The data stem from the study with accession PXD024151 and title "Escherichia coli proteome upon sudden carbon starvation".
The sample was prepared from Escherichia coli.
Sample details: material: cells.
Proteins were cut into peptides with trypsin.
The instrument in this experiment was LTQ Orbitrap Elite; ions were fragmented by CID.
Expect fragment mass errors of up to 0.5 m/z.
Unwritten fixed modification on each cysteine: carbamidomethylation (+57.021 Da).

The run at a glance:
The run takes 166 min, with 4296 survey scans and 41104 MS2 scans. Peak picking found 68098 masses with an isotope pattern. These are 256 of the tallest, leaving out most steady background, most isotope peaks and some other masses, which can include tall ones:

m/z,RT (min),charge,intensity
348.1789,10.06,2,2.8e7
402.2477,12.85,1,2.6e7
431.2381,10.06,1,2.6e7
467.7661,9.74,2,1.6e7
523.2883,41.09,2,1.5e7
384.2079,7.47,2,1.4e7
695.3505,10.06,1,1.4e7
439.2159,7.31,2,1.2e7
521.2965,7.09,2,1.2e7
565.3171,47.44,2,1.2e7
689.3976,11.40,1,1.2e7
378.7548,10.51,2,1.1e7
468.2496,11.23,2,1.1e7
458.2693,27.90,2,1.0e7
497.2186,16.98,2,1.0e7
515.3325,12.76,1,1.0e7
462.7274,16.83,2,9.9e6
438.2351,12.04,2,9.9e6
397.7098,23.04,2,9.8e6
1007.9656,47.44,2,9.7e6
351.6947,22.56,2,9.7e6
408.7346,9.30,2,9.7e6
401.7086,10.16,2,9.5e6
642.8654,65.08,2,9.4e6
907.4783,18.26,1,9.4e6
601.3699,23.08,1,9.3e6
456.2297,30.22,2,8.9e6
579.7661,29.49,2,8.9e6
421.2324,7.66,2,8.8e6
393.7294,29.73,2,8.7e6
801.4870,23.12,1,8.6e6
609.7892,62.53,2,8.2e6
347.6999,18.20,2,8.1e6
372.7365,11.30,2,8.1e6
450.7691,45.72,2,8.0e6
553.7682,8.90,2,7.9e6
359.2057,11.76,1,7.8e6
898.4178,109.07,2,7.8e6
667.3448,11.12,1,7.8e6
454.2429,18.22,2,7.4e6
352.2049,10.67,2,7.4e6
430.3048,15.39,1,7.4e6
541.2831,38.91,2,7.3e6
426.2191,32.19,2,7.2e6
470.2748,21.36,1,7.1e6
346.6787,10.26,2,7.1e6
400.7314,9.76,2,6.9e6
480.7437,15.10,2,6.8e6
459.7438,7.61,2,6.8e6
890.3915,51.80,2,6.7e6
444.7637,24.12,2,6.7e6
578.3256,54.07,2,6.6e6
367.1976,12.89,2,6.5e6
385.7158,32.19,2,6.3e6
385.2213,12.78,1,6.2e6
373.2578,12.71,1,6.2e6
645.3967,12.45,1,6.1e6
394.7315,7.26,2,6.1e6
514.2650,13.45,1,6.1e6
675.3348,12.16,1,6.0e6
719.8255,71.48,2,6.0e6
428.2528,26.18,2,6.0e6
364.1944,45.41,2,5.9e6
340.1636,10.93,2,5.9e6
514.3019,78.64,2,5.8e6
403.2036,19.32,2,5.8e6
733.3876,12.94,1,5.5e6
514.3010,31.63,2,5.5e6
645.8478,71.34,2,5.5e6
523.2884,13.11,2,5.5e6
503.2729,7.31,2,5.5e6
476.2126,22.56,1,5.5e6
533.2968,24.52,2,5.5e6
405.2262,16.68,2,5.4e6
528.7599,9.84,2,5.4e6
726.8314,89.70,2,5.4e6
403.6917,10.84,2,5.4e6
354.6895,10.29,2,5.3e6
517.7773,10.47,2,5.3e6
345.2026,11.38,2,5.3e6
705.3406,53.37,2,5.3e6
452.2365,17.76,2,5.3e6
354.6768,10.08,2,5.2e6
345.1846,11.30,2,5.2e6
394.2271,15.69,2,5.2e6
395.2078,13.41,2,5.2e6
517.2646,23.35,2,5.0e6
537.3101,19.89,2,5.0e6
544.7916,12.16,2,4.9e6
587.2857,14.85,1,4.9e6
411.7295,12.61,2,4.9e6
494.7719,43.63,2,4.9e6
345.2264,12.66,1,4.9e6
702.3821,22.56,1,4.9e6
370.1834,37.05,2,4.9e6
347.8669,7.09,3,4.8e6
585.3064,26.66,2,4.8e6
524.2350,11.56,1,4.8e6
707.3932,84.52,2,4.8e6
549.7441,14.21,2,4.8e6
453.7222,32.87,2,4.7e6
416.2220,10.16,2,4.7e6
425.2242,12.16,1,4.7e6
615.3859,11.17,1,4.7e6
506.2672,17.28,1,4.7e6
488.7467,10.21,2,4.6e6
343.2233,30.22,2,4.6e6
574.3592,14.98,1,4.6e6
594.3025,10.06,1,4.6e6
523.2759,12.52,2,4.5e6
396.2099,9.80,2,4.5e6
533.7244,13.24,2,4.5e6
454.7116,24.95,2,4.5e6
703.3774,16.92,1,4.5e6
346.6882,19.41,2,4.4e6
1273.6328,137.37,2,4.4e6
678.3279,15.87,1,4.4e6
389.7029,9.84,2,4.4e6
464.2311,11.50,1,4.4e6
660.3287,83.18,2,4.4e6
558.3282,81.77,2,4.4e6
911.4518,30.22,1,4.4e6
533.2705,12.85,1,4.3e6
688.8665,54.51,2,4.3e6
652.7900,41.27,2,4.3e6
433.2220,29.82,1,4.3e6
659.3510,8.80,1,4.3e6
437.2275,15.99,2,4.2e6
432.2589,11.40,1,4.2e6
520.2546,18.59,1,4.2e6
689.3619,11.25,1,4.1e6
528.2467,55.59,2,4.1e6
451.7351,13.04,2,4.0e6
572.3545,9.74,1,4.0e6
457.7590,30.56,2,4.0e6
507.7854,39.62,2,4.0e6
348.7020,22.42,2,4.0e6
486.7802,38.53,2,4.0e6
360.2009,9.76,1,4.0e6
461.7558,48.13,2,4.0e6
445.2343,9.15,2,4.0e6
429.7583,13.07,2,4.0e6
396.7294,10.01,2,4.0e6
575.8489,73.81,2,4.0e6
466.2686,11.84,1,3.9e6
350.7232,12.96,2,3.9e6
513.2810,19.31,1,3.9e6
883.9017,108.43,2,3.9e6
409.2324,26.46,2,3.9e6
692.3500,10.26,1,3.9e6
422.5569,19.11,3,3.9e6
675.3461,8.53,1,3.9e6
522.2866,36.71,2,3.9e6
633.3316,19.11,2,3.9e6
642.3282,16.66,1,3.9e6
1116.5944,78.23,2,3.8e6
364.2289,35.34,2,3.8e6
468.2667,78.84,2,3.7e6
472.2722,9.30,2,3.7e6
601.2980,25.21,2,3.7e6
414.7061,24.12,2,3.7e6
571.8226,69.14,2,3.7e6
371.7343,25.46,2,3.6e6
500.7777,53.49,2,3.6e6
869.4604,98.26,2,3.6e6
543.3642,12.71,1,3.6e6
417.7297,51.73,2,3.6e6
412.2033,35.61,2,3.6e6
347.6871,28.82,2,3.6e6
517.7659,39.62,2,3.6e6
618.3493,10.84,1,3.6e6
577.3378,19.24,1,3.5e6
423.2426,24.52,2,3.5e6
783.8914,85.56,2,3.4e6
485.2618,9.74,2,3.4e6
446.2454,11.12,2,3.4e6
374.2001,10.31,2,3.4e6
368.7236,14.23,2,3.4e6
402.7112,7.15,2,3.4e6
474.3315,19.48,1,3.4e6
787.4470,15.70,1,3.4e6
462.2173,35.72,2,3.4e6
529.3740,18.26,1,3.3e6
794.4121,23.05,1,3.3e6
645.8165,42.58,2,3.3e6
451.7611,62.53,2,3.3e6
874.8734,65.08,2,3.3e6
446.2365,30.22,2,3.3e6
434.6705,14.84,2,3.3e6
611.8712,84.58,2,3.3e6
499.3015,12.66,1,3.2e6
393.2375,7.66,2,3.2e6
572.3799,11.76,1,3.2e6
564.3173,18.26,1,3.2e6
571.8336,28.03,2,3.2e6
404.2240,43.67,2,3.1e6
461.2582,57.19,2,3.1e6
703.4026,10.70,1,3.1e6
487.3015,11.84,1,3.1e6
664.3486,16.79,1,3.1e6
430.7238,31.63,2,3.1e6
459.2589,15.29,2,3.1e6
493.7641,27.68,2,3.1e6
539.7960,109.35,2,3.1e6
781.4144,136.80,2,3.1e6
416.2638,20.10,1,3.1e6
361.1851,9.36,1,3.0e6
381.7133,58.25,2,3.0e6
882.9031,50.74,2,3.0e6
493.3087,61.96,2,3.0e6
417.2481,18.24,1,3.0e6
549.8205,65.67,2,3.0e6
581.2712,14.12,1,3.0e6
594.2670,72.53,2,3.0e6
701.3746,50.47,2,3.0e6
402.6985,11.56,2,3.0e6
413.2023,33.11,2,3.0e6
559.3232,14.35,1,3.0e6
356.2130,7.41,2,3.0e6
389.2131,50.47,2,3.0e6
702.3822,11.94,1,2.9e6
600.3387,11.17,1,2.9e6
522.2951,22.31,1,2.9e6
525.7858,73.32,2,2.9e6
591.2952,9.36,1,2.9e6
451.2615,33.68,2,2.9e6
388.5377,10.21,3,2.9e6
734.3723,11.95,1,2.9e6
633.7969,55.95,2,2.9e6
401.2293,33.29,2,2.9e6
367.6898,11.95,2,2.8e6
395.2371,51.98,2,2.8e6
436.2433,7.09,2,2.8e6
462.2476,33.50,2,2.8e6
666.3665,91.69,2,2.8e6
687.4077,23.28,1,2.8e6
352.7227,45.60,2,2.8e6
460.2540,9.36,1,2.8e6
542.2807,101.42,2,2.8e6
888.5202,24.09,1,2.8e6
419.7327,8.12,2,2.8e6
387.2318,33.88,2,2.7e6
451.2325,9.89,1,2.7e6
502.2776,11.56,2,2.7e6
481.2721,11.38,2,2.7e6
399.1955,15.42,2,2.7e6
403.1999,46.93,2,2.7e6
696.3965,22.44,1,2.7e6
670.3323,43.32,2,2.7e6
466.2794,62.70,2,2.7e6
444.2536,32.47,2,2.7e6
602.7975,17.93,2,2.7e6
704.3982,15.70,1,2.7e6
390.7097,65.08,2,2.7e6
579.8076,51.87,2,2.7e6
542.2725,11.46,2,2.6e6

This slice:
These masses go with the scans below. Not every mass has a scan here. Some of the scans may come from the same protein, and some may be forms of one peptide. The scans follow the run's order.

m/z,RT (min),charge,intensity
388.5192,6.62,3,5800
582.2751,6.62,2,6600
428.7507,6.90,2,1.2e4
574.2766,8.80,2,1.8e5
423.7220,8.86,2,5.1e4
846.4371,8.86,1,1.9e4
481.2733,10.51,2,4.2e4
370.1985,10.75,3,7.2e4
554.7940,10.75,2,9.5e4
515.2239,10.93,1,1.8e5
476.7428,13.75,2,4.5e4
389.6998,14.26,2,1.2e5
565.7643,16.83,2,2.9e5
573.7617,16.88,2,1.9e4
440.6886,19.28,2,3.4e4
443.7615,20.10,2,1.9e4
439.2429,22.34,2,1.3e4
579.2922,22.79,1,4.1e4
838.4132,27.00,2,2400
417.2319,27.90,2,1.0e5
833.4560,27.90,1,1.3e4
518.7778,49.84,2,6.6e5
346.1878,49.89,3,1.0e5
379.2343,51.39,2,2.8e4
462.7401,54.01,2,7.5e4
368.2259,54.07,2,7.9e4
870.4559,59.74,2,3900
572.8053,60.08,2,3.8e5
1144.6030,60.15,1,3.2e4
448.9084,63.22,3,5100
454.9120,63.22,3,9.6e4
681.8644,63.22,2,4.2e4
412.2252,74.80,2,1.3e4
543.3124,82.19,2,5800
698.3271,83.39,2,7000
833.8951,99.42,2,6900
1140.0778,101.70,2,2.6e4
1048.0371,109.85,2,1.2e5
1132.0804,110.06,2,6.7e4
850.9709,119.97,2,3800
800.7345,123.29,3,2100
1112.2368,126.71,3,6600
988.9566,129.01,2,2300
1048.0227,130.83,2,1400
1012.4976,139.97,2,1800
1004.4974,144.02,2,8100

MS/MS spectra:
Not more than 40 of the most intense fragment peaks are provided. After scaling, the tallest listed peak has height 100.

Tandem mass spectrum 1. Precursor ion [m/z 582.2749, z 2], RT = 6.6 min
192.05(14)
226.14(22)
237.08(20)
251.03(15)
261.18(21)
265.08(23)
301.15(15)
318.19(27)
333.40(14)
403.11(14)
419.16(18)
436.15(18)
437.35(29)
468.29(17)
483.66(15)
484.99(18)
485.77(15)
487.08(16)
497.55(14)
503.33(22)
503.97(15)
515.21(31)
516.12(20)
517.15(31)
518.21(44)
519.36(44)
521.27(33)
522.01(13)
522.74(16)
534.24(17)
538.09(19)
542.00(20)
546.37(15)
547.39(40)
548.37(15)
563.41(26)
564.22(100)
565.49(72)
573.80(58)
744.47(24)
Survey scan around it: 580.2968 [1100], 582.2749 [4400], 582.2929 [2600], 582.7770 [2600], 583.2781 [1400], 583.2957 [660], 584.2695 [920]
Sequence: QGSM[+15.9949]PEDQKK
Confidence in the match: 90%
Matched peaks: [(518.21, "y4"), (744.47, "y6"), (517.15, "b5"), (403.11, "b4-NH3 or y3")]

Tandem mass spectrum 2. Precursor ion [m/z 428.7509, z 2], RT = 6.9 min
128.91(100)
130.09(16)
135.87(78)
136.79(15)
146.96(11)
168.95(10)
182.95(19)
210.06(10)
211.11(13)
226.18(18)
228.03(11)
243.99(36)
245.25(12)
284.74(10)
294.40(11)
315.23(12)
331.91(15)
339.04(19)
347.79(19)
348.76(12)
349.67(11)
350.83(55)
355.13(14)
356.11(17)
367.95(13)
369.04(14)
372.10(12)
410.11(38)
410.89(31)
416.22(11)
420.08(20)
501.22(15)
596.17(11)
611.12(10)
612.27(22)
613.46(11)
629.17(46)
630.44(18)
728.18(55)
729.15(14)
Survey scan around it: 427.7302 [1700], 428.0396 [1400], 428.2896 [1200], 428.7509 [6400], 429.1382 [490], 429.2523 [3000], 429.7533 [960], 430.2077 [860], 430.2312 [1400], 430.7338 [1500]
Sequence: KVQEQPK
Confidence in the match: 99%
Matched peaks: [(146.96, "y1"), (243.99, "y2"), (372.10, "y3"), (501.22, "y4"), (629.17, "y5"), (315.23, "y5^2"), (728.18, "y6"), (228.03, "b2"), (356.11, "b3"), (128.91, "y1-H2O"), (210.06, "b2-H2O"), (211.11, "b2-NH3"), (339.04, "b3-NH3"), (596.17, "b5-NH3"), (729.15, "y6 M+1")]

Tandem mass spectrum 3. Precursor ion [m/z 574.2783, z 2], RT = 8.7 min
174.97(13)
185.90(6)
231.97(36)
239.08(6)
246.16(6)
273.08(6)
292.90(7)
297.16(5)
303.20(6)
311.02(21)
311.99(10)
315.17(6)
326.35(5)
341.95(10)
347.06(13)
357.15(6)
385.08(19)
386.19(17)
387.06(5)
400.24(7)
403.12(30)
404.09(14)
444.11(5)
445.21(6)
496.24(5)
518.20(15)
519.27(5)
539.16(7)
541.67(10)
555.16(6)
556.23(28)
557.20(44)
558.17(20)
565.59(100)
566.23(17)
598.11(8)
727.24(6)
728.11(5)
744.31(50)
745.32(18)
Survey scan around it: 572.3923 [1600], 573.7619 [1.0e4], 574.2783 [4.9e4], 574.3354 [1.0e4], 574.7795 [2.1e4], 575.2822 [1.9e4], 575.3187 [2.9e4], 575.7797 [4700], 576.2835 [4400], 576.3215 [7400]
Sequence: QGSMPEDQKK
Confidence in the match: 99%
Matched peaks: [(403.12, "y3"), (518.20, "y4"), (744.31, "y6"), (185.90, "b2"), (273.08, "b3"), (404.09, "b4"), (565.59, "parent-H2O^2"), (566.23, "parent-NH3^2"), (519.27, "y4 M+1")]

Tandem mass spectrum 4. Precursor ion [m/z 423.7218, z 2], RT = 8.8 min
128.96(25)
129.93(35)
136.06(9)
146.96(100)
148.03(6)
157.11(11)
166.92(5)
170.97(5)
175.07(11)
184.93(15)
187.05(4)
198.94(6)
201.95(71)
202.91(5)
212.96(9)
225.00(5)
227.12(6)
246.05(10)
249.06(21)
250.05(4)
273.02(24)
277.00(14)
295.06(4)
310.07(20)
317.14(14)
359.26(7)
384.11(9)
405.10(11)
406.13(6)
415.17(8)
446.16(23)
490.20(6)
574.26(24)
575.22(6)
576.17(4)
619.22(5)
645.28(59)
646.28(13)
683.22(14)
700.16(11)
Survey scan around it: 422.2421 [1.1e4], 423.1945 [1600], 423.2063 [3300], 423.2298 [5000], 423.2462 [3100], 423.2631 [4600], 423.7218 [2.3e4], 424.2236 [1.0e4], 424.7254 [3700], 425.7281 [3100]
Sequence: SNAQEAVK
Confidence in the match: 99%
Matched peaks: [(146.96, "y1"), (246.05, "y2"), (317.14, "y3"), (446.16, "y4"), (574.26, "y5"), (645.28, "y6"), (201.95, "b2"), (273.02, "b3"), (700.16, "b7"), (128.96, "y1-H2O"), (184.93, "b2-NH3"), (384.11, "b4-NH3"), (683.22, "b7-NH3"), (575.22, "y5 M+1"), (646.28, "y6 M+1")]

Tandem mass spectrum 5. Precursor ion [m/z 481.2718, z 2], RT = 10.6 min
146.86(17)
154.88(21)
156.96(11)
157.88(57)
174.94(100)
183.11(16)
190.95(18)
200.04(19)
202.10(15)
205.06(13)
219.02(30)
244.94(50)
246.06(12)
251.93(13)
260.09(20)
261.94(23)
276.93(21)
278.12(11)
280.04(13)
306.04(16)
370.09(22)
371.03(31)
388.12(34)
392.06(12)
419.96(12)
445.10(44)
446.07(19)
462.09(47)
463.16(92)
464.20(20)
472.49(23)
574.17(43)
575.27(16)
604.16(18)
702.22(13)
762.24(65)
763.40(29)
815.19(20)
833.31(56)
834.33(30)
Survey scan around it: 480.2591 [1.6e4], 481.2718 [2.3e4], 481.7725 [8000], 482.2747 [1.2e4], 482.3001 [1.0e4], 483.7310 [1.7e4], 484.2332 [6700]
Sequence: KASATDQLK
Confidence in the match: 99%
Matched peaks: [(146.86, "y1"), (260.09, "y2"), (388.12, "y3"), (604.16, "y5"), (762.24, "y7"), (833.31, "y8"), (200.04, "b2"), (574.17, "b6"), (702.22, "b7"), (370.09, "y3-H2O"), (183.11, "b2-NH3"), (575.27, "b6 M+1"), (763.40, "y7 M+1"), (834.33, "y8 M+1")]

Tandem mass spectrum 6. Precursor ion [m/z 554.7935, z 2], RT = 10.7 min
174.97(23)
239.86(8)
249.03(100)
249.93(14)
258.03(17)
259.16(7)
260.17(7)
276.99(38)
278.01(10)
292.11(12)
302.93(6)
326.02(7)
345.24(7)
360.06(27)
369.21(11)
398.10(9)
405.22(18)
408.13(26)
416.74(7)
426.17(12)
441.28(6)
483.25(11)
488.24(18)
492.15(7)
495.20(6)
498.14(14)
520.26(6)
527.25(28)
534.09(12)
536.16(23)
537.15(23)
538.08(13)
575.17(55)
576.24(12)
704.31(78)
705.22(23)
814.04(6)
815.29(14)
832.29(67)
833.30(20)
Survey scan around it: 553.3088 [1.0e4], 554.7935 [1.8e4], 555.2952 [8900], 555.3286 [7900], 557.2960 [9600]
Sequence: LYQESQGKR
Confidence in the match: 99%
Matched peaks: [(174.97, "y1"), (302.93, "y2"), (360.06, "y3"), (488.24, "y4"), (575.17, "y5"), (704.31, "y6"), (832.29, "y7"), (416.74, "y7^2"), (498.14, "y8^2"), (276.99, "b2"), (405.22, "b3"), (534.09, "b4"), (815.29, "y7-NH3"), (249.03, "a2"), (576.24, "y5 M+1"), (705.22, "y6 M+1"), (833.30, "y7 M+1")]

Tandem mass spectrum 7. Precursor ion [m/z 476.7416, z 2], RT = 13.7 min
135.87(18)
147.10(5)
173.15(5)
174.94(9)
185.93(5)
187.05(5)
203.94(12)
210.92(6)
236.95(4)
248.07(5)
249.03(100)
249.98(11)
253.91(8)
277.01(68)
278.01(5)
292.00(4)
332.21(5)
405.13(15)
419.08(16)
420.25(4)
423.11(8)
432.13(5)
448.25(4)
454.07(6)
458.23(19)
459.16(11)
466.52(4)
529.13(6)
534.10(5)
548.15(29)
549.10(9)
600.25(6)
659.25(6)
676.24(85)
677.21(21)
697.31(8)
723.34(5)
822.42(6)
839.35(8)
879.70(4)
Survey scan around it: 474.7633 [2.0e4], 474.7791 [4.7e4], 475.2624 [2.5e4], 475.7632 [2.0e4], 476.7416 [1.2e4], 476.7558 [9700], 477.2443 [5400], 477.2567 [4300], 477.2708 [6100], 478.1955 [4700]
Against scan 6, the neutral mass is about 156.10 Da lighter. The peaks in common include scan 6's b2, b3 and b4. Moved by the same mass: scan 6's y2 to 147.10 (y1 here), y3 to 203.94 (y2 here), y4 to 332.21 (y3 here), y5 to 419.08 (y4 here), y6 to 548.15 (y5 here).
Sequence: LYQESQGK
Confidence in the match: 99%
Matched peaks: [(147.10, "y1"), (203.94, "y2"), (332.21, "y3"), (419.08, "y4"), (548.15, "y5"), (676.24, "y6"), (839.35, "y7"), (277.01, "b2"), (405.13, "b3"), (534.10, "b4"), (185.93, "y2-H2O"), (187.05, "y2-NH3"), (659.25, "y6-NH3"), (249.03, "a2"), (135.87, "imm. Y"), (549.10, "y5 M+1"), (677.21, "y6 M+1")]

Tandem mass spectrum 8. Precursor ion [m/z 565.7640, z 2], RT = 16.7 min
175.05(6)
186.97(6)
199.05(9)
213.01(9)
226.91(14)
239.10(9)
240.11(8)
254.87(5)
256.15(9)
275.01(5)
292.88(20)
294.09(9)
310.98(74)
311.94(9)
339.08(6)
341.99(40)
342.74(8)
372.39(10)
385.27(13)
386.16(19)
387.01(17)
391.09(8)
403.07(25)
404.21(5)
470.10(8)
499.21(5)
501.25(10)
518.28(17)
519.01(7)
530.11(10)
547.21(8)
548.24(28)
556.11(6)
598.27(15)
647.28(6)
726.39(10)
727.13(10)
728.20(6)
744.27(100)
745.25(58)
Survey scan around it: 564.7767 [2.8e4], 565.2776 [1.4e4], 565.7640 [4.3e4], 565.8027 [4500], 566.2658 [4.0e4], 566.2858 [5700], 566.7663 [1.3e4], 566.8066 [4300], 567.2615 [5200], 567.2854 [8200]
Against scan 3, this peptide measures about 17.03 Da lighter. Recurring here: that scan's y3, y4 and y6. Moved by the same mass: scan 3's b3 to 256.15.
Sequence: [-17.0265]-QGSMPEDQKK
Confidence in the match: 99%
Matched peaks: [(275.01, "y2"), (403.07, "y3"), (518.28, "y4"), (647.28, "y5"), (744.27, "y6"), (256.15, "b3"), (385.27, "y3-H2O"), (386.16, "y3-NH3"), (239.10, "b3-NH3"), (501.25, "y4-NH3 or y9-H2O^2"), (404.21, "y3 M+1"), (745.25, "y6 M+1")]

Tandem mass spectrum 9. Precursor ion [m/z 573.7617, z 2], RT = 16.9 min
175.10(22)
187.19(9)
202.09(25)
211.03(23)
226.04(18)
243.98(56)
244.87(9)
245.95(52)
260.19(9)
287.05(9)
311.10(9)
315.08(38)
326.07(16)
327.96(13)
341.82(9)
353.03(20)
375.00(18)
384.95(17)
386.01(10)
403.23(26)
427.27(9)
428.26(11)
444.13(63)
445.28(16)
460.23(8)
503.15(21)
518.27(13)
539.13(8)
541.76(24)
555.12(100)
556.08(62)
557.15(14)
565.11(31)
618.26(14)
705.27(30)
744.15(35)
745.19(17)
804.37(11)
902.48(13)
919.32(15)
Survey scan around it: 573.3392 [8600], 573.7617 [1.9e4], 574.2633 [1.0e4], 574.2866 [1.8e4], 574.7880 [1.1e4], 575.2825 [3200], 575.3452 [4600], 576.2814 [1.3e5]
Sequence: [-17.0265]-QGSM[+15.9949]PEDQKK
Confidence in the match: 90%
Matched peaks: [(403.23, "y3"), (518.27, "y4"), (384.95, "b4-H2O"), (375.00, "a4"), (744.15, "b7 or y6"), (565.11, "parent-H2O^2")]

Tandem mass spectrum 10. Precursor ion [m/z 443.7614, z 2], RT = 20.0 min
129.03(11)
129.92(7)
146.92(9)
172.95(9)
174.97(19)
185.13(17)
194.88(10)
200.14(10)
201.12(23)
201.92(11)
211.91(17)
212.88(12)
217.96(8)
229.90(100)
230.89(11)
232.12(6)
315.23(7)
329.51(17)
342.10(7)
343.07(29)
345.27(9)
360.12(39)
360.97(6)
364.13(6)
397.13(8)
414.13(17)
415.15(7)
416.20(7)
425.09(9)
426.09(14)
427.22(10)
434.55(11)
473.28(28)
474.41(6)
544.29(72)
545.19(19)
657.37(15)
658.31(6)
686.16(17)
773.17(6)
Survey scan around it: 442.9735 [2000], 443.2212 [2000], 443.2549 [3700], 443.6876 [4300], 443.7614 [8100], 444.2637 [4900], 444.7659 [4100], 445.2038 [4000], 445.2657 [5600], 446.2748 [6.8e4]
Sequence: DNIALGRK
Confidence in the match: 99%
Matched peaks: [(146.92, "y1"), (360.12, "y3"), (473.28, "y4"), (544.29, "y5"), (657.37, "y6"), (229.90, "b2"), (343.07, "b3"), (414.13, "b4"), (129.03, "y1-H2O"), (342.10, "y3-H2O"), (211.91, "b2-H2O"), (397.13, "b4-NH3"), (315.23, "a3"), (434.55, "parent-H2O^2"), (360.97, "y3 M+1"), (415.15, "b4 M+1"), (474.41, "y4 M+1"), (545.19, "y5 M+1"), (658.31, "y6 M+1")]

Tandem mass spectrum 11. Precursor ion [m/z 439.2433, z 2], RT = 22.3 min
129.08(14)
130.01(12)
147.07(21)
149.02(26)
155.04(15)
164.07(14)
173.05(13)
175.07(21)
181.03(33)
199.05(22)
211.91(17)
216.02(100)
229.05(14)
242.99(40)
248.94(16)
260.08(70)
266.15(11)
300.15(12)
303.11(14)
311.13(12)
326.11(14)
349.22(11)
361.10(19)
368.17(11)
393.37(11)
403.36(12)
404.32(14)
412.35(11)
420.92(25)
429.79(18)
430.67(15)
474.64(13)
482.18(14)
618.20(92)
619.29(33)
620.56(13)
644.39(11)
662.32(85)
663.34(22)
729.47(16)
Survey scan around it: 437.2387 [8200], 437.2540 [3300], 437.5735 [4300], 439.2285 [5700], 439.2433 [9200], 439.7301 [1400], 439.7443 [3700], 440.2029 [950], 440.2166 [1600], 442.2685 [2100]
Sequence: SQSTSVLR
Confidence in the match: 90%
Matched peaks: [(175.07, "y1"), (662.32, "y6"), (216.02, "b2"), (303.11, "b3"), (199.05, "b2-NH3"), (663.34, "y6 M+1")]

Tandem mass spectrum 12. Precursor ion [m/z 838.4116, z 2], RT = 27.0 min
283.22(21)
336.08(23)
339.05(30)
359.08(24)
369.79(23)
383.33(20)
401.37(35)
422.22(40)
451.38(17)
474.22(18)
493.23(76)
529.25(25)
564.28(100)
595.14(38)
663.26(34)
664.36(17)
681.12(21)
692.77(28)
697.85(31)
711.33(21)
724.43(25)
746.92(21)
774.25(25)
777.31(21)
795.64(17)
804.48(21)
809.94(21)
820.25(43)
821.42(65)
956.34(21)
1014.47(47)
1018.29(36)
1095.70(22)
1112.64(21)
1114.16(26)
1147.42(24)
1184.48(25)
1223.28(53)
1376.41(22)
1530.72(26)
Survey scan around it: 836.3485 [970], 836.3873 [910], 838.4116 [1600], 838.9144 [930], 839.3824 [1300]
Sequence: NGKTQEQQVVAACDK
Confidence in the match: 99%
Matched peaks: [(422.22, "y3"), (493.23, "y4"), (564.28, "y5"), (663.26, "y6"), (1018.29, "y9"), (1147.42, "y10"), (1376.41, "y12"), (401.37, "b4"), (529.25, "b5"), (1112.64, "b10"), (283.22, "b3-NH3"), (383.33, "b4-H2O"), (664.36, "y6 M+1")]

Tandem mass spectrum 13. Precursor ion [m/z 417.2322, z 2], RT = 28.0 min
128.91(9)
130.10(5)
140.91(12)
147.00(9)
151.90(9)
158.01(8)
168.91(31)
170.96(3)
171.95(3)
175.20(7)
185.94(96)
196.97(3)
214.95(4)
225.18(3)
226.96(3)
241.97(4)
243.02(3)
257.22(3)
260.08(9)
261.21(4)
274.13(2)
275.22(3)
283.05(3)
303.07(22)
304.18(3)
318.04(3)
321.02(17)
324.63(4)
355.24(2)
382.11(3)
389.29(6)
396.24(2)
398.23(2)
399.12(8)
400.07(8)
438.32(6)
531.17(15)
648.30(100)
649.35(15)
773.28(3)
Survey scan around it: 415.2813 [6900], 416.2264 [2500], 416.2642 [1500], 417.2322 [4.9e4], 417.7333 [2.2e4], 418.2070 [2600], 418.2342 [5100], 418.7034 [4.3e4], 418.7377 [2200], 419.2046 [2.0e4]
Sequence: ANPLYQK
Confidence in the match: 99%
Matched peaks: [(147.00, "y1"), (275.22, "y2"), (438.32, "y3"), (648.30, "y5"), (324.63, "y5^2"), (185.94, "b2"), (283.05, "b3"), (396.24, "b4"), (128.91, "y1-H2O"), (257.22, "y2-H2O"), (168.91, "b2-NH3"), (158.01, "a2"), (531.17, "a5"), (649.35, "y5 M+1")]

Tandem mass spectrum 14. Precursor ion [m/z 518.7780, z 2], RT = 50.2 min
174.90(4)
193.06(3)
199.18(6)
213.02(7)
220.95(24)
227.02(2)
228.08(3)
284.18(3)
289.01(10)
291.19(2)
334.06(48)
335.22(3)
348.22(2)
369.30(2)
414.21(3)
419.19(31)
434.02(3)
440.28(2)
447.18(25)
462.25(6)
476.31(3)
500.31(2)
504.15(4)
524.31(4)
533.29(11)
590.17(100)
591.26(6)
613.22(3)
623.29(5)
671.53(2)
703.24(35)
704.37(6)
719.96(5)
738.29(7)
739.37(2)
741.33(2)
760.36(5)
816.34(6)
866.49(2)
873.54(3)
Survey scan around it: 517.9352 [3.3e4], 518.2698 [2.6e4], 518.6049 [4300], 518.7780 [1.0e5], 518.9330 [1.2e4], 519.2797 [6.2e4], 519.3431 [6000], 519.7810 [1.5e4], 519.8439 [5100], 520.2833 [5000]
Sequence: YGLIGANGSGK
Confidence in the match: 99%
Matched peaks: [(291.19, "y3"), (348.22, "y4"), (462.25, "y5"), (533.29, "y6"), (590.17, "y7"), (703.24, "y8"), (220.95, "b2"), (334.06, "b3"), (447.18, "b4"), (504.15, "b5"), (193.06, "a2"), (419.19, "a4"), (591.26, "y7 M+1"), (704.37, "y8 M+1")]

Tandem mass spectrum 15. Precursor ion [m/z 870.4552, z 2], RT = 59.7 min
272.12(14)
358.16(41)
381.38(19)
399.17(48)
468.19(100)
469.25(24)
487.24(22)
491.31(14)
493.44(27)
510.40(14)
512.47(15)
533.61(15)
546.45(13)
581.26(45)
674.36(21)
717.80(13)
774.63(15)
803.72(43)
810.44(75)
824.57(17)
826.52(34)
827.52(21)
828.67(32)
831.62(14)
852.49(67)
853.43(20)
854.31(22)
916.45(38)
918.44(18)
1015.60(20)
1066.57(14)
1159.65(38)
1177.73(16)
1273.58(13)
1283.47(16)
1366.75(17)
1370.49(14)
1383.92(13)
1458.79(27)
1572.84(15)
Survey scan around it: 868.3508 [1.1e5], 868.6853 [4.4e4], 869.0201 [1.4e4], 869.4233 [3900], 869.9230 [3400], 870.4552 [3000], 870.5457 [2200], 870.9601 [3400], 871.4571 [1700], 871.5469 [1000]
Sequence: APLANNGSVLEQSTPNK
Confidence in the match: 99%
Matched peaks: [(358.16, "y3"), (546.45, "y5"), (674.36, "y6"), (803.72, "y7"), (916.45, "y8"), (1015.60, "y9"), (1159.65, "y11"), (1273.58, "y12"), (1458.79, "y14"), (581.26, "b6"), (824.57, "b9"), (1066.57, "b11"), (1177.73, "b12-NH3")]

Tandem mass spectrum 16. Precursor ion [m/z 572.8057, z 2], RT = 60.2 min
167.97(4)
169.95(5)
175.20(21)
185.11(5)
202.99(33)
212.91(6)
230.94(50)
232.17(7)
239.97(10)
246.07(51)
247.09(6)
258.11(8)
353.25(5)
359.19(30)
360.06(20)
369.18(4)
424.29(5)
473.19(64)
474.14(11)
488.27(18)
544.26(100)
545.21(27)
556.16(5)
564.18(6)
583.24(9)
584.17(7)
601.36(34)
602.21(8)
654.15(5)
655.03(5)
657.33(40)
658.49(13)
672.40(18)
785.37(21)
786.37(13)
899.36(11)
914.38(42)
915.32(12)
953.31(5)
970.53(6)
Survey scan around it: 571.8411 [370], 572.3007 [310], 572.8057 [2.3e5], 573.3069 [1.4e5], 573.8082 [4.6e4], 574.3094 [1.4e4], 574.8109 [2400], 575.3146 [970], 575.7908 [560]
Sequence: TEEQLANIAR
Confidence in the match: 99%
Matched peaks: [(175.20, "y1"), (246.07, "y2"), (359.19, "y3"), (473.19, "y4"), (544.26, "y5"), (657.33, "y6"), (785.37, "y7"), (914.38, "y8"), (230.94, "b2"), (360.06, "b3"), (488.27, "b4"), (601.36, "b5"), (672.40, "b6"), (899.36, "b8"), (970.53, "b9"), (212.91, "b2-H2O"), (583.24, "b5-H2O"), (654.15, "b6-H2O"), (953.31, "b9-NH3"), (202.99, "a2"), (474.14, "y4 M+1"), (545.21, "y5 M+1"), (602.21, "b5 M+1"), (658.49, "y6 M+1"), (915.32, "y8 M+1")]

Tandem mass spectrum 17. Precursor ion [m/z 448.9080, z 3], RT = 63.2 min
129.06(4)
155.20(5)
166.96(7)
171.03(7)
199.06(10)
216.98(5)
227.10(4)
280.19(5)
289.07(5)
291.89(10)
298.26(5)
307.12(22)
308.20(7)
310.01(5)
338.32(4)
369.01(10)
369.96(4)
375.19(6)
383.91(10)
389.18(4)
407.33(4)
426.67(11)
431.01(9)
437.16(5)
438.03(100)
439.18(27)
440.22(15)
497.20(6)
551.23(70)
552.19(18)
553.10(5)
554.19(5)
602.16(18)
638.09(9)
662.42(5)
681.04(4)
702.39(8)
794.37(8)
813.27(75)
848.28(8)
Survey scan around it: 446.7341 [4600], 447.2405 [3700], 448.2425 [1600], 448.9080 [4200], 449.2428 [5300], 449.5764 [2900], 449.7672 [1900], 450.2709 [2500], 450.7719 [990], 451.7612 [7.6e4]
Sequence: AVTD[-18.0106]KPSLLMCK
Confidence in the match: 40%
Competing matches: AVT[-18.0106]DKPSLLMCK - 40%; AVTDKPS[-18.0106]LLMCK - 5%
Matched peaks (first sequence): [(307.12, "y2"), (438.03, "y3"), (551.23, "y4"), (848.28, "y7"), (171.03, "b2"), (369.01, "b4"), (497.20, "b5"), (794.37, "b8"), (129.06, "y1-H2O"), (439.18, "y3 M+1"), (552.19, "y4 M+1")]

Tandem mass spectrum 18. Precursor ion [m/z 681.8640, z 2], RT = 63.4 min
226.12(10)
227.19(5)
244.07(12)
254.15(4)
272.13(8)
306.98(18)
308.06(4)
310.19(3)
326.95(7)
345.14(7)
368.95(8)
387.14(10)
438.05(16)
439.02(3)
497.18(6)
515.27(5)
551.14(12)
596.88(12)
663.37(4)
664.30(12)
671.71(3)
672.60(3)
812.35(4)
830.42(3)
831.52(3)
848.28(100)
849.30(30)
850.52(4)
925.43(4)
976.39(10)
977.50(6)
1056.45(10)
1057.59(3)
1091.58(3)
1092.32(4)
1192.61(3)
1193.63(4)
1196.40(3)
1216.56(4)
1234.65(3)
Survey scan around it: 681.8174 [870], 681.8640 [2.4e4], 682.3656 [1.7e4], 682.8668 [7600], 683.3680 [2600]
Sequence: AVTDKPSLLMCK
Confidence in the match: 99%
Matched peaks: [(306.98, "y2"), (438.05, "y3"), (551.14, "y4"), (664.30, "y5"), (848.28, "y7"), (976.39, "y8"), (1091.58, "y9"), (1192.61, "y10"), (596.88, "y10^2"), (272.13, "b3"), (387.14, "b4"), (515.27, "b5"), (812.35, "b8"), (925.43, "b9"), (1056.45, "b10"), (1216.56, "b11"), (830.42, "y7-H2O"), (254.15, "b3-H2O"), (368.95, "b4-H2O"), (497.18, "b5-H2O"), (244.07, "a3"), (439.02, "y3 M+1"), (849.30, "y7 M+1"), (977.50, "y8 M+1"), (1057.59, "b10 M+1")]

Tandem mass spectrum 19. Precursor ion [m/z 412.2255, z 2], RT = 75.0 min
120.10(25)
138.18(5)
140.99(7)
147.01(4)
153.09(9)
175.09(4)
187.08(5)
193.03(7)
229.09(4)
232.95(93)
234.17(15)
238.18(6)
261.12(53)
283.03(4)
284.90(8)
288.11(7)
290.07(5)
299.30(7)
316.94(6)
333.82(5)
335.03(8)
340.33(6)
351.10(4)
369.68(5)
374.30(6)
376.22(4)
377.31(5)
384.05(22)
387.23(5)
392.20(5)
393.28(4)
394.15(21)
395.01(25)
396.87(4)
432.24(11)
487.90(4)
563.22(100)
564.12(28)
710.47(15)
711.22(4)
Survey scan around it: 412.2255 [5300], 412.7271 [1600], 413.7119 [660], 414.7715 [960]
Sequence: LFMDAVK
Confidence in the match: 99%
Matched peaks: [(147.01, "y1"), (432.24, "y4"), (563.22, "y5"), (710.47, "y6"), (261.12, "b2"), (392.20, "b3"), (229.09, "y2-NH3"), (374.30, "b3-H2O"), (232.95, "a2"), (120.10, "imm. F"), (564.12, "y5 M+1")]

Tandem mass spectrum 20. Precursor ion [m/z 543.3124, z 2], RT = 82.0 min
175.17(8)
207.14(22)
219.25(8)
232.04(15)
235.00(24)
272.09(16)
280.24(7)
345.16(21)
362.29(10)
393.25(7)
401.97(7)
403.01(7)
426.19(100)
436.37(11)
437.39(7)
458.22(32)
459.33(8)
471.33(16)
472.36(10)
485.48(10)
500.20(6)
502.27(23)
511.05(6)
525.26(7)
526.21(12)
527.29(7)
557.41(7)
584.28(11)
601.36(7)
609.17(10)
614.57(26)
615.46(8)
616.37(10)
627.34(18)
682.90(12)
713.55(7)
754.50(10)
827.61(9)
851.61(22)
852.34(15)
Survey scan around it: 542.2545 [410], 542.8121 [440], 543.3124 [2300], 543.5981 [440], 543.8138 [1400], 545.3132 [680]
Sequence: AYPGLVNVPR
Confidence in the match: 99%
Matched peaks: [(175.17, "y1"), (272.09, "y2"), (485.48, "y4"), (584.28, "y5"), (754.50, "y7"), (851.61, "y8"), (426.19, "y8^2"), (235.00, "b2"), (502.27, "b5"), (601.36, "b6"), (207.14, "a2")]

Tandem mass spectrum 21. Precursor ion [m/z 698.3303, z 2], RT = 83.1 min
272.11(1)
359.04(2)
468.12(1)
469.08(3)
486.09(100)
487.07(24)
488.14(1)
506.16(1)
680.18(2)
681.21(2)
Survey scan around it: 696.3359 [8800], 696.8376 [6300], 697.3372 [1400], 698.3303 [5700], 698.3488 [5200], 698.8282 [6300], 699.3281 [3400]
Sequence: MVEQCLEFSPR
Confidence in the match: 90%
Matched peaks: [(272.11, "y2"), (359.04, "y3"), (506.16, "y4")]

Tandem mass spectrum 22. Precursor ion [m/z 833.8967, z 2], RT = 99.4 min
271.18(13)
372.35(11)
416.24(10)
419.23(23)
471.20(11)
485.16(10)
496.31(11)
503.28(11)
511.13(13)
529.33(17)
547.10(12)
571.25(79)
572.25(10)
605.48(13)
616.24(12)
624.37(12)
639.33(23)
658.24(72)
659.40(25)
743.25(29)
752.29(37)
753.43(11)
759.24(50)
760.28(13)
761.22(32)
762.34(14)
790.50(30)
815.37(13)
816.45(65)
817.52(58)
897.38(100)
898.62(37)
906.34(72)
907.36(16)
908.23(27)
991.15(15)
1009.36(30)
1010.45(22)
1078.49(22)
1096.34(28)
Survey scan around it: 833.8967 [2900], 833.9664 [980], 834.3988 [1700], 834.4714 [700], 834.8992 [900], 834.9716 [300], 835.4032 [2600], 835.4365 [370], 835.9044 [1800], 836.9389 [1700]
Sequence: N[-17.0265]GYQDSLFTSPEVAR
Confidence in the match: 30%
Competing matches: NGYQ[-17.0265]DSLFTSPEVAR - 5%
Matched peaks (first sequence): [(571.25, "y5"), (658.24, "y6"), (759.24, "y7"), (906.34, "y8"), (761.22, "b7"), (908.23, "b8"), (1009.36, "b9"), (1096.34, "b10"), (743.25, "b7-H2O"), (572.25, "y5 M+1"), (659.40, "y6 M+1"), (760.28, "y7 M+1"), (762.34, "b7 M+1"), (907.36, "y8 M+1"), (1010.45, "b9 M+1")]

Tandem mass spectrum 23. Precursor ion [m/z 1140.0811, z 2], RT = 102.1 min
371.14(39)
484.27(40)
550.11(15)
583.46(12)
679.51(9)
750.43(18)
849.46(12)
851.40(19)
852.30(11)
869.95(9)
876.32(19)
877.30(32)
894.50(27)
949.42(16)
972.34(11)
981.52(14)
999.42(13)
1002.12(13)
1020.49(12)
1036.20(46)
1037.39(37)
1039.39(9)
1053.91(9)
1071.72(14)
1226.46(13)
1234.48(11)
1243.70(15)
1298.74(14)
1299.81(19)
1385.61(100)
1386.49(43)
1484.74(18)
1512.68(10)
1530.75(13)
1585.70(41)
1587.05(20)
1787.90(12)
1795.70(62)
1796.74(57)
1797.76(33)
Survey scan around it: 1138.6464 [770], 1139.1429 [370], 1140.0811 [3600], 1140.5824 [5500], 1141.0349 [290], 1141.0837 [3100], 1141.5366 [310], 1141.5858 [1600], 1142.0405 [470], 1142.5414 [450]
Sequence: NQQLPLTVSYVGQTAEGAQM[+15.9949]K
Confidence in the match: 99%
Matched peaks: [(550.11, "y5"), (750.43, "y7"), (851.40, "y8"), (1298.74, "y12"), (1385.61, "y13"), (1484.74, "y14"), (1585.70, "y15"), (1795.70, "y17"), (371.14, "b3"), (484.27, "b4"), (894.50, "b8"), (981.52, "b9"), (1243.70, "b11"), (1512.68, "b14-NH3"), (852.30, "y8 M+1"), (1386.49, "y13 M+1"), (1796.74, "y17 M+1")]

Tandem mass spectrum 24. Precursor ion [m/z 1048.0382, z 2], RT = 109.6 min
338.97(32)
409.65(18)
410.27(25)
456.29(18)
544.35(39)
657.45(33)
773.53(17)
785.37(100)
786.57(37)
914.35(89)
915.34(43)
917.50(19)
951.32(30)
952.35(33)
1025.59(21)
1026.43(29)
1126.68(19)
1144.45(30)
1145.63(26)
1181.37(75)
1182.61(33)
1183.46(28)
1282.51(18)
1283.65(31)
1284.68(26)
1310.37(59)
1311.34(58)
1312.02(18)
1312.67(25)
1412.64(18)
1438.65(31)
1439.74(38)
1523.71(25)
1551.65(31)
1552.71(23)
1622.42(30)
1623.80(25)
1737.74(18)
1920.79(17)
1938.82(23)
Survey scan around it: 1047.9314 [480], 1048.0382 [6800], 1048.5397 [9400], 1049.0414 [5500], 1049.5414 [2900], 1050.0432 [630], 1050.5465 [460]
Relative to scan 16, the neutral mass is about 950.46 Da heavier. Shared peaks include scan 16's y5, y6, y7 and y8. Moved by the same mass: that scan's b2 to 1181.37 (b10 here), b3 to 1310.37 (b11 here), b4 to 1438.65 (b12 here), b5 to 1551.65 (b13 here), b6 to 1622.42 (b14 here).
Sequence: [-17.0265]-QNLAQQERTEEQLANIAR
Confidence in the match: 99%
Matched peaks: [(544.35, "y5"), (657.45, "y6"), (785.37, "y7"), (914.35, "y8"), (1144.45, "y10"), (338.97, "b3"), (410.27, "b4"), (951.32, "b8"), (1181.37, "b10"), (1310.37, "b11"), (1438.65, "b12"), (1551.65, "b13"), (1622.42, "b14"), (1920.79, "b17"), (456.29, "y4-NH3"), (1026.43, "y9-NH3"), (1412.64, "y12-NH3"), (1523.71, "a13"), (1282.51, "y11-H2O or a11"), (915.34, "y8 M+1"), (1145.63, "y10 M+1"), (1311.34, "b11 M+1"), (1552.71, "b13 M+1")]

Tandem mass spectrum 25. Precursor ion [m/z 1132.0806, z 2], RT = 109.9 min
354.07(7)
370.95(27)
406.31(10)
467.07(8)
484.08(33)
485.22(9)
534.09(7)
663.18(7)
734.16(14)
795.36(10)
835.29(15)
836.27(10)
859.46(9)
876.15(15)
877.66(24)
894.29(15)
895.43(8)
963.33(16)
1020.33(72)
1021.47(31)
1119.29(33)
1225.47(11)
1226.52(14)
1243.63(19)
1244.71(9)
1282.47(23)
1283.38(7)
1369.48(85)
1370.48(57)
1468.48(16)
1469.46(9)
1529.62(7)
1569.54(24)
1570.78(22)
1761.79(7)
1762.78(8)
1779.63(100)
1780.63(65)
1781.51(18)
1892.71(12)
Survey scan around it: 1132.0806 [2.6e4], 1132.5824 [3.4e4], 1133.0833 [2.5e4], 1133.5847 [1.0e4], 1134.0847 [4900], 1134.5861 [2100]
Relative to scan 23, the neutral mass is about 16.00 Da lighter. Recurring here: scan 23's b3, b4, b8 and b11. Shifted by that mass: that scan's y5 to 534.09, y7 to 734.16, y8 to 835.29, y12 to 1282.47, y13 to 1369.48.
Sequence: NQQLPLTVSYVGQTAEGAQMK
Confidence in the match: 99%
Matched peaks: [(534.09, "y5"), (663.18, "y6"), (734.16, "y7"), (835.29, "y8"), (1020.33, "y10"), (1119.29, "y11"), (1282.47, "y12"), (1369.48, "y13"), (1468.48, "y14"), (1569.54, "y15"), (1779.63, "y17"), (1892.71, "y18"), (370.95, "b3"), (484.08, "b4"), (795.36, "b7"), (894.29, "b8"), (1243.63, "b11"), (1529.62, "b14"), (1761.79, "y17-H2O"), (354.07, "b3-NH3"), (467.07, "b4-NH3"), (1225.47, "b11-H2O"), (1226.52, "b11-NH3"), (963.33, "b9-H2O or y9"), (485.22, "b4 M+1"), (836.27, "y8 M+1"), (895.43, "b8 M+1"), (1021.47, "y10 M+1"), (1244.71, "b11 M+1"), (1283.38, "y12 M+1"), (1370.48, "y13 M+1"), (1469.46, "y14 M+1"), (1780.63, "y17 M+1")]

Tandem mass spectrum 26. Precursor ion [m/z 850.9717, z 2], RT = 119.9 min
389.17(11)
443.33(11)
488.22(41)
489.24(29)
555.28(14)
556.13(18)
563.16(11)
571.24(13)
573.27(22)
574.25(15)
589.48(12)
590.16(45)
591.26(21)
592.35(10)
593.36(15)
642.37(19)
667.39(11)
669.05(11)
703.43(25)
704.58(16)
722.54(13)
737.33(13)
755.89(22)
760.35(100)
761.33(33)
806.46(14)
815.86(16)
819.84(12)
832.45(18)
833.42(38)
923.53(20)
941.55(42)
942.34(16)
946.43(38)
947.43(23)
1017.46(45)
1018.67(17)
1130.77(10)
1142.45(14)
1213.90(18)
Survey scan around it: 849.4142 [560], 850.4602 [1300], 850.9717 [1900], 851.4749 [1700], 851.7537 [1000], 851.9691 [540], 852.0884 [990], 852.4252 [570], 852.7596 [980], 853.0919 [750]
Sequence: IDTLQLASVGNTPLMK
Confidence in the match: 99%
Matched peaks: [(488.22, "y4"), (589.48, "y5"), (703.43, "y6"), (760.35, "y7"), (946.43, "y9"), (1017.46, "y10"), (1130.77, "y11"), (443.33, "b4"), (571.24, "b5"), (941.55, "b9"), (667.39, "b6-NH3"), (737.33, "b7-H2O"), (923.53, "b9-H2O"), (761.33, "y7 M+1"), (947.43, "y9 M+1")]

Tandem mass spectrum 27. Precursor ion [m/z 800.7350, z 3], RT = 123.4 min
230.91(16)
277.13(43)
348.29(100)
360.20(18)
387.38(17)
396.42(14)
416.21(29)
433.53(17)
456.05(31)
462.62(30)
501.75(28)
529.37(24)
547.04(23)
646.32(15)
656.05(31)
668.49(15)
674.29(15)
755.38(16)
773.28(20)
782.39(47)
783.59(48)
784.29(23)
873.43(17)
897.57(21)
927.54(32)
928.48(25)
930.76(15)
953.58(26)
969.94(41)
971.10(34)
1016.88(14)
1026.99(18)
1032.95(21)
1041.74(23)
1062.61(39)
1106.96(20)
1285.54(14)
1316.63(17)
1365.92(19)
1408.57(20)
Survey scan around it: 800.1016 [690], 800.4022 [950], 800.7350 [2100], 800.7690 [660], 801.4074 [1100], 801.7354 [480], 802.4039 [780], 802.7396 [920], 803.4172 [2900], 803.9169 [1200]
Sequence: FEAYGWHVIRDIDGHDAASIK
Confidence in the match: 60%
Competing matches: IYALPEMSEEDGYKVADLEVK with an M+1 precursor - 10%
Matched peaks (first sequence): [(433.53, "y12^3"), (755.38, "y14^2"), (1026.99, "y18^2"), (1062.61, "y19^2"), (277.13, "b2"), (348.29, "b3"), (873.43, "b7-H2O")]

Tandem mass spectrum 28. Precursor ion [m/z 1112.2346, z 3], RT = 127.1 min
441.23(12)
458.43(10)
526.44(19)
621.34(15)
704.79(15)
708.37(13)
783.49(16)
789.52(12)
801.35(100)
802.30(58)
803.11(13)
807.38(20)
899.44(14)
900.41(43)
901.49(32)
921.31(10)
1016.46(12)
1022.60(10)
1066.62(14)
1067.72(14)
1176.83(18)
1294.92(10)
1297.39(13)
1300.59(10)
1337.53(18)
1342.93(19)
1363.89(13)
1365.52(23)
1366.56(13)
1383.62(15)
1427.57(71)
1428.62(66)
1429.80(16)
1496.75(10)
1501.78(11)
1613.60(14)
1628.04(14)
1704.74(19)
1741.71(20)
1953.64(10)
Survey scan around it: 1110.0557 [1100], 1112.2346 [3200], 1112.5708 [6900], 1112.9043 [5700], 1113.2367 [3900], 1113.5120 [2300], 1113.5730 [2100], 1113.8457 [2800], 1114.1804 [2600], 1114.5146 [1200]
Sequence: APLANNGSVLEQSTPNKWPEWDVPGGQLTTK
Confidence in the match: 90%
Matched peaks: [(801.35, "y8"), (900.41, "y9"), (1427.57, "y13"), (1613.60, "y14"), (1741.71, "y15"), (1066.62, "b11"), (783.49, "y8-H2O"), (621.34, "b7-NH3"), (1365.52, "b14-NH3"), (1704.74, "b17-NH3"), (708.37, "b8-NH3 or y19-H2O^3"), (807.38, "b9-NH3 or y14^2"), (802.30, "y8 M+1"), (901.49, "y9 M+1"), (1366.56, "b14-NH3 M+1"), (1428.62, "y13 M+1")]

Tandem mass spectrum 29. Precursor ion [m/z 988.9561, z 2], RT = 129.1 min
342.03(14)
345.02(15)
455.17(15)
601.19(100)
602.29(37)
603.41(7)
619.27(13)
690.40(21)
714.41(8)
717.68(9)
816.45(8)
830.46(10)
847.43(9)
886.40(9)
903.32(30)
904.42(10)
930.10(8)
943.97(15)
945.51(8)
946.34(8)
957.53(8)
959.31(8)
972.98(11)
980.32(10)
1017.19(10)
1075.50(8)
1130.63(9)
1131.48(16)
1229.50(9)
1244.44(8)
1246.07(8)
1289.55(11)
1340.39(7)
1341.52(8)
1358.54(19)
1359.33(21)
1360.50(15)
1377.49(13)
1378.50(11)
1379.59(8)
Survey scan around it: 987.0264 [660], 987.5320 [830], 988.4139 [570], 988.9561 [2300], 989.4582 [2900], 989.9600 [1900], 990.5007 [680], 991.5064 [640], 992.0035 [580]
Sequence: NGGDM[+15.9949]GWLEDATIPDELK
Confidence in the match: 90%
Matched peaks: [(601.19, "y5"), (714.41, "y6"), (886.40, "y8"), (1130.63, "y10"), (903.32, "y16^2"), (847.43, "b8"), (830.46, "b8-NH3"), (959.31, "b9-NH3"), (1358.54, "b13-H2O"), (980.32, "parent-H2O^2"), (602.29, "y5 M+1")]

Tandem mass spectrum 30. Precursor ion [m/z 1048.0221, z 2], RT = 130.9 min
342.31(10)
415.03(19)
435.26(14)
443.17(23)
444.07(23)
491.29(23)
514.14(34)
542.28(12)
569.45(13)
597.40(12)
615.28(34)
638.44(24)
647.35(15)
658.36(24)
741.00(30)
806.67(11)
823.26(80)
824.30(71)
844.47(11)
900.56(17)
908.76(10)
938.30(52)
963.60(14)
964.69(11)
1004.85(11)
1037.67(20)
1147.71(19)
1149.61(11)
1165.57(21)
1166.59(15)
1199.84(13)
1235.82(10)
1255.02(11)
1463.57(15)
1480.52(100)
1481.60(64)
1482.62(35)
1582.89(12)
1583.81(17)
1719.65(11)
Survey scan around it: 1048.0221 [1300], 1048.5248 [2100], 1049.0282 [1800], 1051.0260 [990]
Sequence: [-17.0265]-QAIFATPAFQVDGKFDNSR
Confidence in the match: 99%
Matched peaks: [(491.29, "y4"), (638.44, "y5"), (823.26, "y7"), (938.30, "y8"), (1037.67, "y9"), (1165.57, "y10"), (1480.52, "y13"), (741.00, "y13^2"), (900.56, "y16^2"), (443.17, "b4"), (514.14, "b5"), (615.28, "b6"), (1719.65, "b16"), (1463.57, "y13-NH3"), (597.40, "b6-H2O"), (415.03, "a4"), (1166.59, "y10 M+1"), (1481.60, "y13 M+1")]

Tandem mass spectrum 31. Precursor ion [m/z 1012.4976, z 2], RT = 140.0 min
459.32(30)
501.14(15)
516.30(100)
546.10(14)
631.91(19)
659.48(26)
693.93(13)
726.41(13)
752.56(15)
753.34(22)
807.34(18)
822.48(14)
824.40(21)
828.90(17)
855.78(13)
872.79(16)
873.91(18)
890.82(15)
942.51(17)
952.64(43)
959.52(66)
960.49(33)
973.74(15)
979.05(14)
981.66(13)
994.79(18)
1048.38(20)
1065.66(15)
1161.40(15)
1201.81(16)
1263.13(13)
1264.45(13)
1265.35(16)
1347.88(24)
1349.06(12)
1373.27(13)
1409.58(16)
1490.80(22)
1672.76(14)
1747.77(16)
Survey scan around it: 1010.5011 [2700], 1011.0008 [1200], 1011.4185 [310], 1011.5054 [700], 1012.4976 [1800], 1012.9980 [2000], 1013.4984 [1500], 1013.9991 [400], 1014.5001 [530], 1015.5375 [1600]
Sequence: MTDSELM[+15.9949]QLSEQVGQALK
Confidence in the match: 90%
Matched peaks: [(459.32, "y4"), (516.30, "y5"), (872.79, "y8"), (959.52, "y9"), (1347.88, "y12"), (824.40, "b7"), (952.64, "b8"), (1065.66, "b9"), (1409.58, "b12"), (726.41, "y7-NH3"), (942.51, "y9-NH3"), (546.10, "b5-H2O"), (659.48, "b6-H2O"), (1048.38, "b9-NH3"), (1264.45, "b11-NH3"), (1490.80, "b13-H2O"), (1747.77, "b16-NH3"), (960.49, "y9 M+1"), (1349.06, "y12 M+1")]

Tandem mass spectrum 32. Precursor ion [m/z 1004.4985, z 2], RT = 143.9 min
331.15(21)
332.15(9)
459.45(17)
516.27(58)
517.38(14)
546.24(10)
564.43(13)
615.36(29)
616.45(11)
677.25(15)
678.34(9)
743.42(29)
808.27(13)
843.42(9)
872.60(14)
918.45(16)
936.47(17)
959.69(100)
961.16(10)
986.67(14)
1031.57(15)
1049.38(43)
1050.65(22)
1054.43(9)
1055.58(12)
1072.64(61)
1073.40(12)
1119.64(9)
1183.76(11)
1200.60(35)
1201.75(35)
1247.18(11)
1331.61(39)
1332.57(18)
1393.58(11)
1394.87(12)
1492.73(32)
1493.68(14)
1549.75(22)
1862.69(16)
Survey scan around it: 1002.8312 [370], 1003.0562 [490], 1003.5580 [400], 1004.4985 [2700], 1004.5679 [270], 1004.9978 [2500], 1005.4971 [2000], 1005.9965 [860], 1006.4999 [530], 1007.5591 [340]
Compared with scan 31, the neutral mass is about 16.00 Da lighter. The peaks in common include that scan's y4, y5, y8 and y9. Shifted by that mass: that scan's b7 to 808.27, b8 to 936.47, b9 to 1049.38, b12 to 1393.58, y12 to 1331.61.
Sequence: MTDSELMQLSEQVGQALK
Confidence in the match: 99%
Matched peaks: [(331.15, "y3"), (459.45, "y4"), (516.27, "y5"), (615.36, "y6"), (743.42, "y7"), (872.60, "y8"), (959.69, "y9"), (1072.64, "y10"), (1200.60, "y11"), (1331.61, "y12"), (564.43, "b5"), (677.25, "b6"), (808.27, "b7"), (936.47, "b8"), (1049.38, "b9"), (1393.58, "b12"), (1492.73, "b13"), (1549.75, "b14"), (1054.43, "y10-H2O"), (1055.58, "y10-NH3"), (546.24, "b5-H2O"), (918.45, "b8-H2O"), (1031.57, "b9-H2O"), (1119.64, "b10-NH3"), (517.38, "y5 M+1"), (616.45, "y6 M+1"), (1332.57, "y12 M+1"), (1493.68, "b13 M+1")]

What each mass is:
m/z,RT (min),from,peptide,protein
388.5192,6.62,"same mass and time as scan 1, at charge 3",QGSM[+15.9949]PEDQKK,ppiD
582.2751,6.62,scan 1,QGSM[+15.9949]PEDQKK,ppiD
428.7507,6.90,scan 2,KVQEQPK,tonB
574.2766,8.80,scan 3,QGSMPEDQKK,ppiD
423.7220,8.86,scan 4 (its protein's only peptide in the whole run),SNAQEAVK,chaA (rests on one peptide)
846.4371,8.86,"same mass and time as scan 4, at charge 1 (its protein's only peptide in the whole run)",SNAQEAVK,chaA (rests on one peptide)
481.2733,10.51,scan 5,KASATDQLK,atpF
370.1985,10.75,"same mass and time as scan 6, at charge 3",LYQESQGKR,tolQ
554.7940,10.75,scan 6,LYQESQGKR,tolQ
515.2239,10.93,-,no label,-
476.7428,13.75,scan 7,LYQESQGK,tolQ
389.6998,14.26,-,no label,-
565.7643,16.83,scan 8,[-17.0265]-QGSMPEDQKK,ppiD
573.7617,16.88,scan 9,[-17.0265]-QGSM[+15.9949]PEDQKK,ppiD
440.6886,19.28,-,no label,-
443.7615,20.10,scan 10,DNIALGRK,wzzB
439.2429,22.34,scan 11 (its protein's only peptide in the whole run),SQSTSVLR,yfiC (rests on one peptide)
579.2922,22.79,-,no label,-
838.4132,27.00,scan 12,NGKTQEQQVVAACDK,talA
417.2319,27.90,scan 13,ANPLYQK,pyrB
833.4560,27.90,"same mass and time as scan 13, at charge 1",ANPLYQK,pyrB
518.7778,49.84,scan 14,YGLIGANGSGK,ybiT
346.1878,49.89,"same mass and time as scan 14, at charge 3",YGLIGANGSGK,ybiT
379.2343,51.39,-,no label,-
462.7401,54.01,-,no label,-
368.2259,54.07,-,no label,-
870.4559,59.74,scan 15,APLANNGSVLEQSTPNK,agp
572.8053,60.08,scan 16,TEEQLANIAR,tktA
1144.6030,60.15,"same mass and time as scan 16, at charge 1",TEEQLANIAR,tktA
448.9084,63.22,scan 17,AVTD[-18.0106]KPSLLMCK (site uncertain),tktA
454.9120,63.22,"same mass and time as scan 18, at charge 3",AVTDKPSLLMCK,tktA
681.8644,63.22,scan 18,AVTDKPSLLMCK,tktA
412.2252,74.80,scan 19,LFMDAVK,dxr
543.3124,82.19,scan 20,AYPGLVNVPR,yidR
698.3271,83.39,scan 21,MVEQCLEFSPR,dxr
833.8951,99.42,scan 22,N[-17.0265]GYQDSLFTSPEVAR (only a guess),"agp, if the peptide is right"
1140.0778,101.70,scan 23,NQQLPLTVSYVGQTAEGAQM[+15.9949]K,wzzB
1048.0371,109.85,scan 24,[-17.0265]-QNLAQQERTEEQLANIAR,tktA
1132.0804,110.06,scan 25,NQQLPLTVSYVGQTAEGAQMK,wzzB
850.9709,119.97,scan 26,IDTLQLASVGNTPLMK,treR
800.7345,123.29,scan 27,FEAYGWHVIRDIDGHDAASIK (uncertain),"tktA, if the peptide is right"
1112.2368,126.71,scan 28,APLANNGSVLEQSTPNKWPEWDVPGGQLTTK,agp
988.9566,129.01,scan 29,NGGDM[+15.9949]GWLEDATIPDELK,ppiD
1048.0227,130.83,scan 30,[-17.0265]-QAIFATPAFQVDGKFDNSR,ppiD
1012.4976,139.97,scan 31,MTDSELM[+15.9949]QLSEQVGQALK,pncC
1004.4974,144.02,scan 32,MTDSELMQLSEQVGQALK,pncC

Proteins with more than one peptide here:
- Scans 1, 3, 8, 9, 29 and 30: 3 peptides of Periplasmic chaperone PpiD (ppiD, P0ADY1). These scans cover residues 119-137, 311-328 and 577-586 of its 623 residues.
- Scans 6 and 7: 2 peptides of Tol-Pal system protein TolQ (tolQ, P0ABV0). These scans cover residues 65-73 of its 230 residues.
- Scans 10, 23 and 25: 2 peptides of Chain length determinant protein (wzzB, P76372). These scans cover residues 127-147 and 169-176 of its 326 residues.
- Scans 15 and 28: 2 peptides of Glucose-1-phosphatase (agp, P19926). These scans cover residues 44-74 of its 413 residues. Scan 22 may belong here too.
- Scans 16, 17, 18 and 24: 3 peptides of Transketolase 1 (tktA, P27302). These scans cover residues 233-244 and 521-538 of its 663 residues. Scan 27 may belong here too.
- Scans 19 and 21: 2 peptides of 1-deoxy-D-xylulose 5-phosphate reductoisomerase (dxr, Q8X8Y1). These scans cover residues 42-52 and 134-140 of its 398 residues.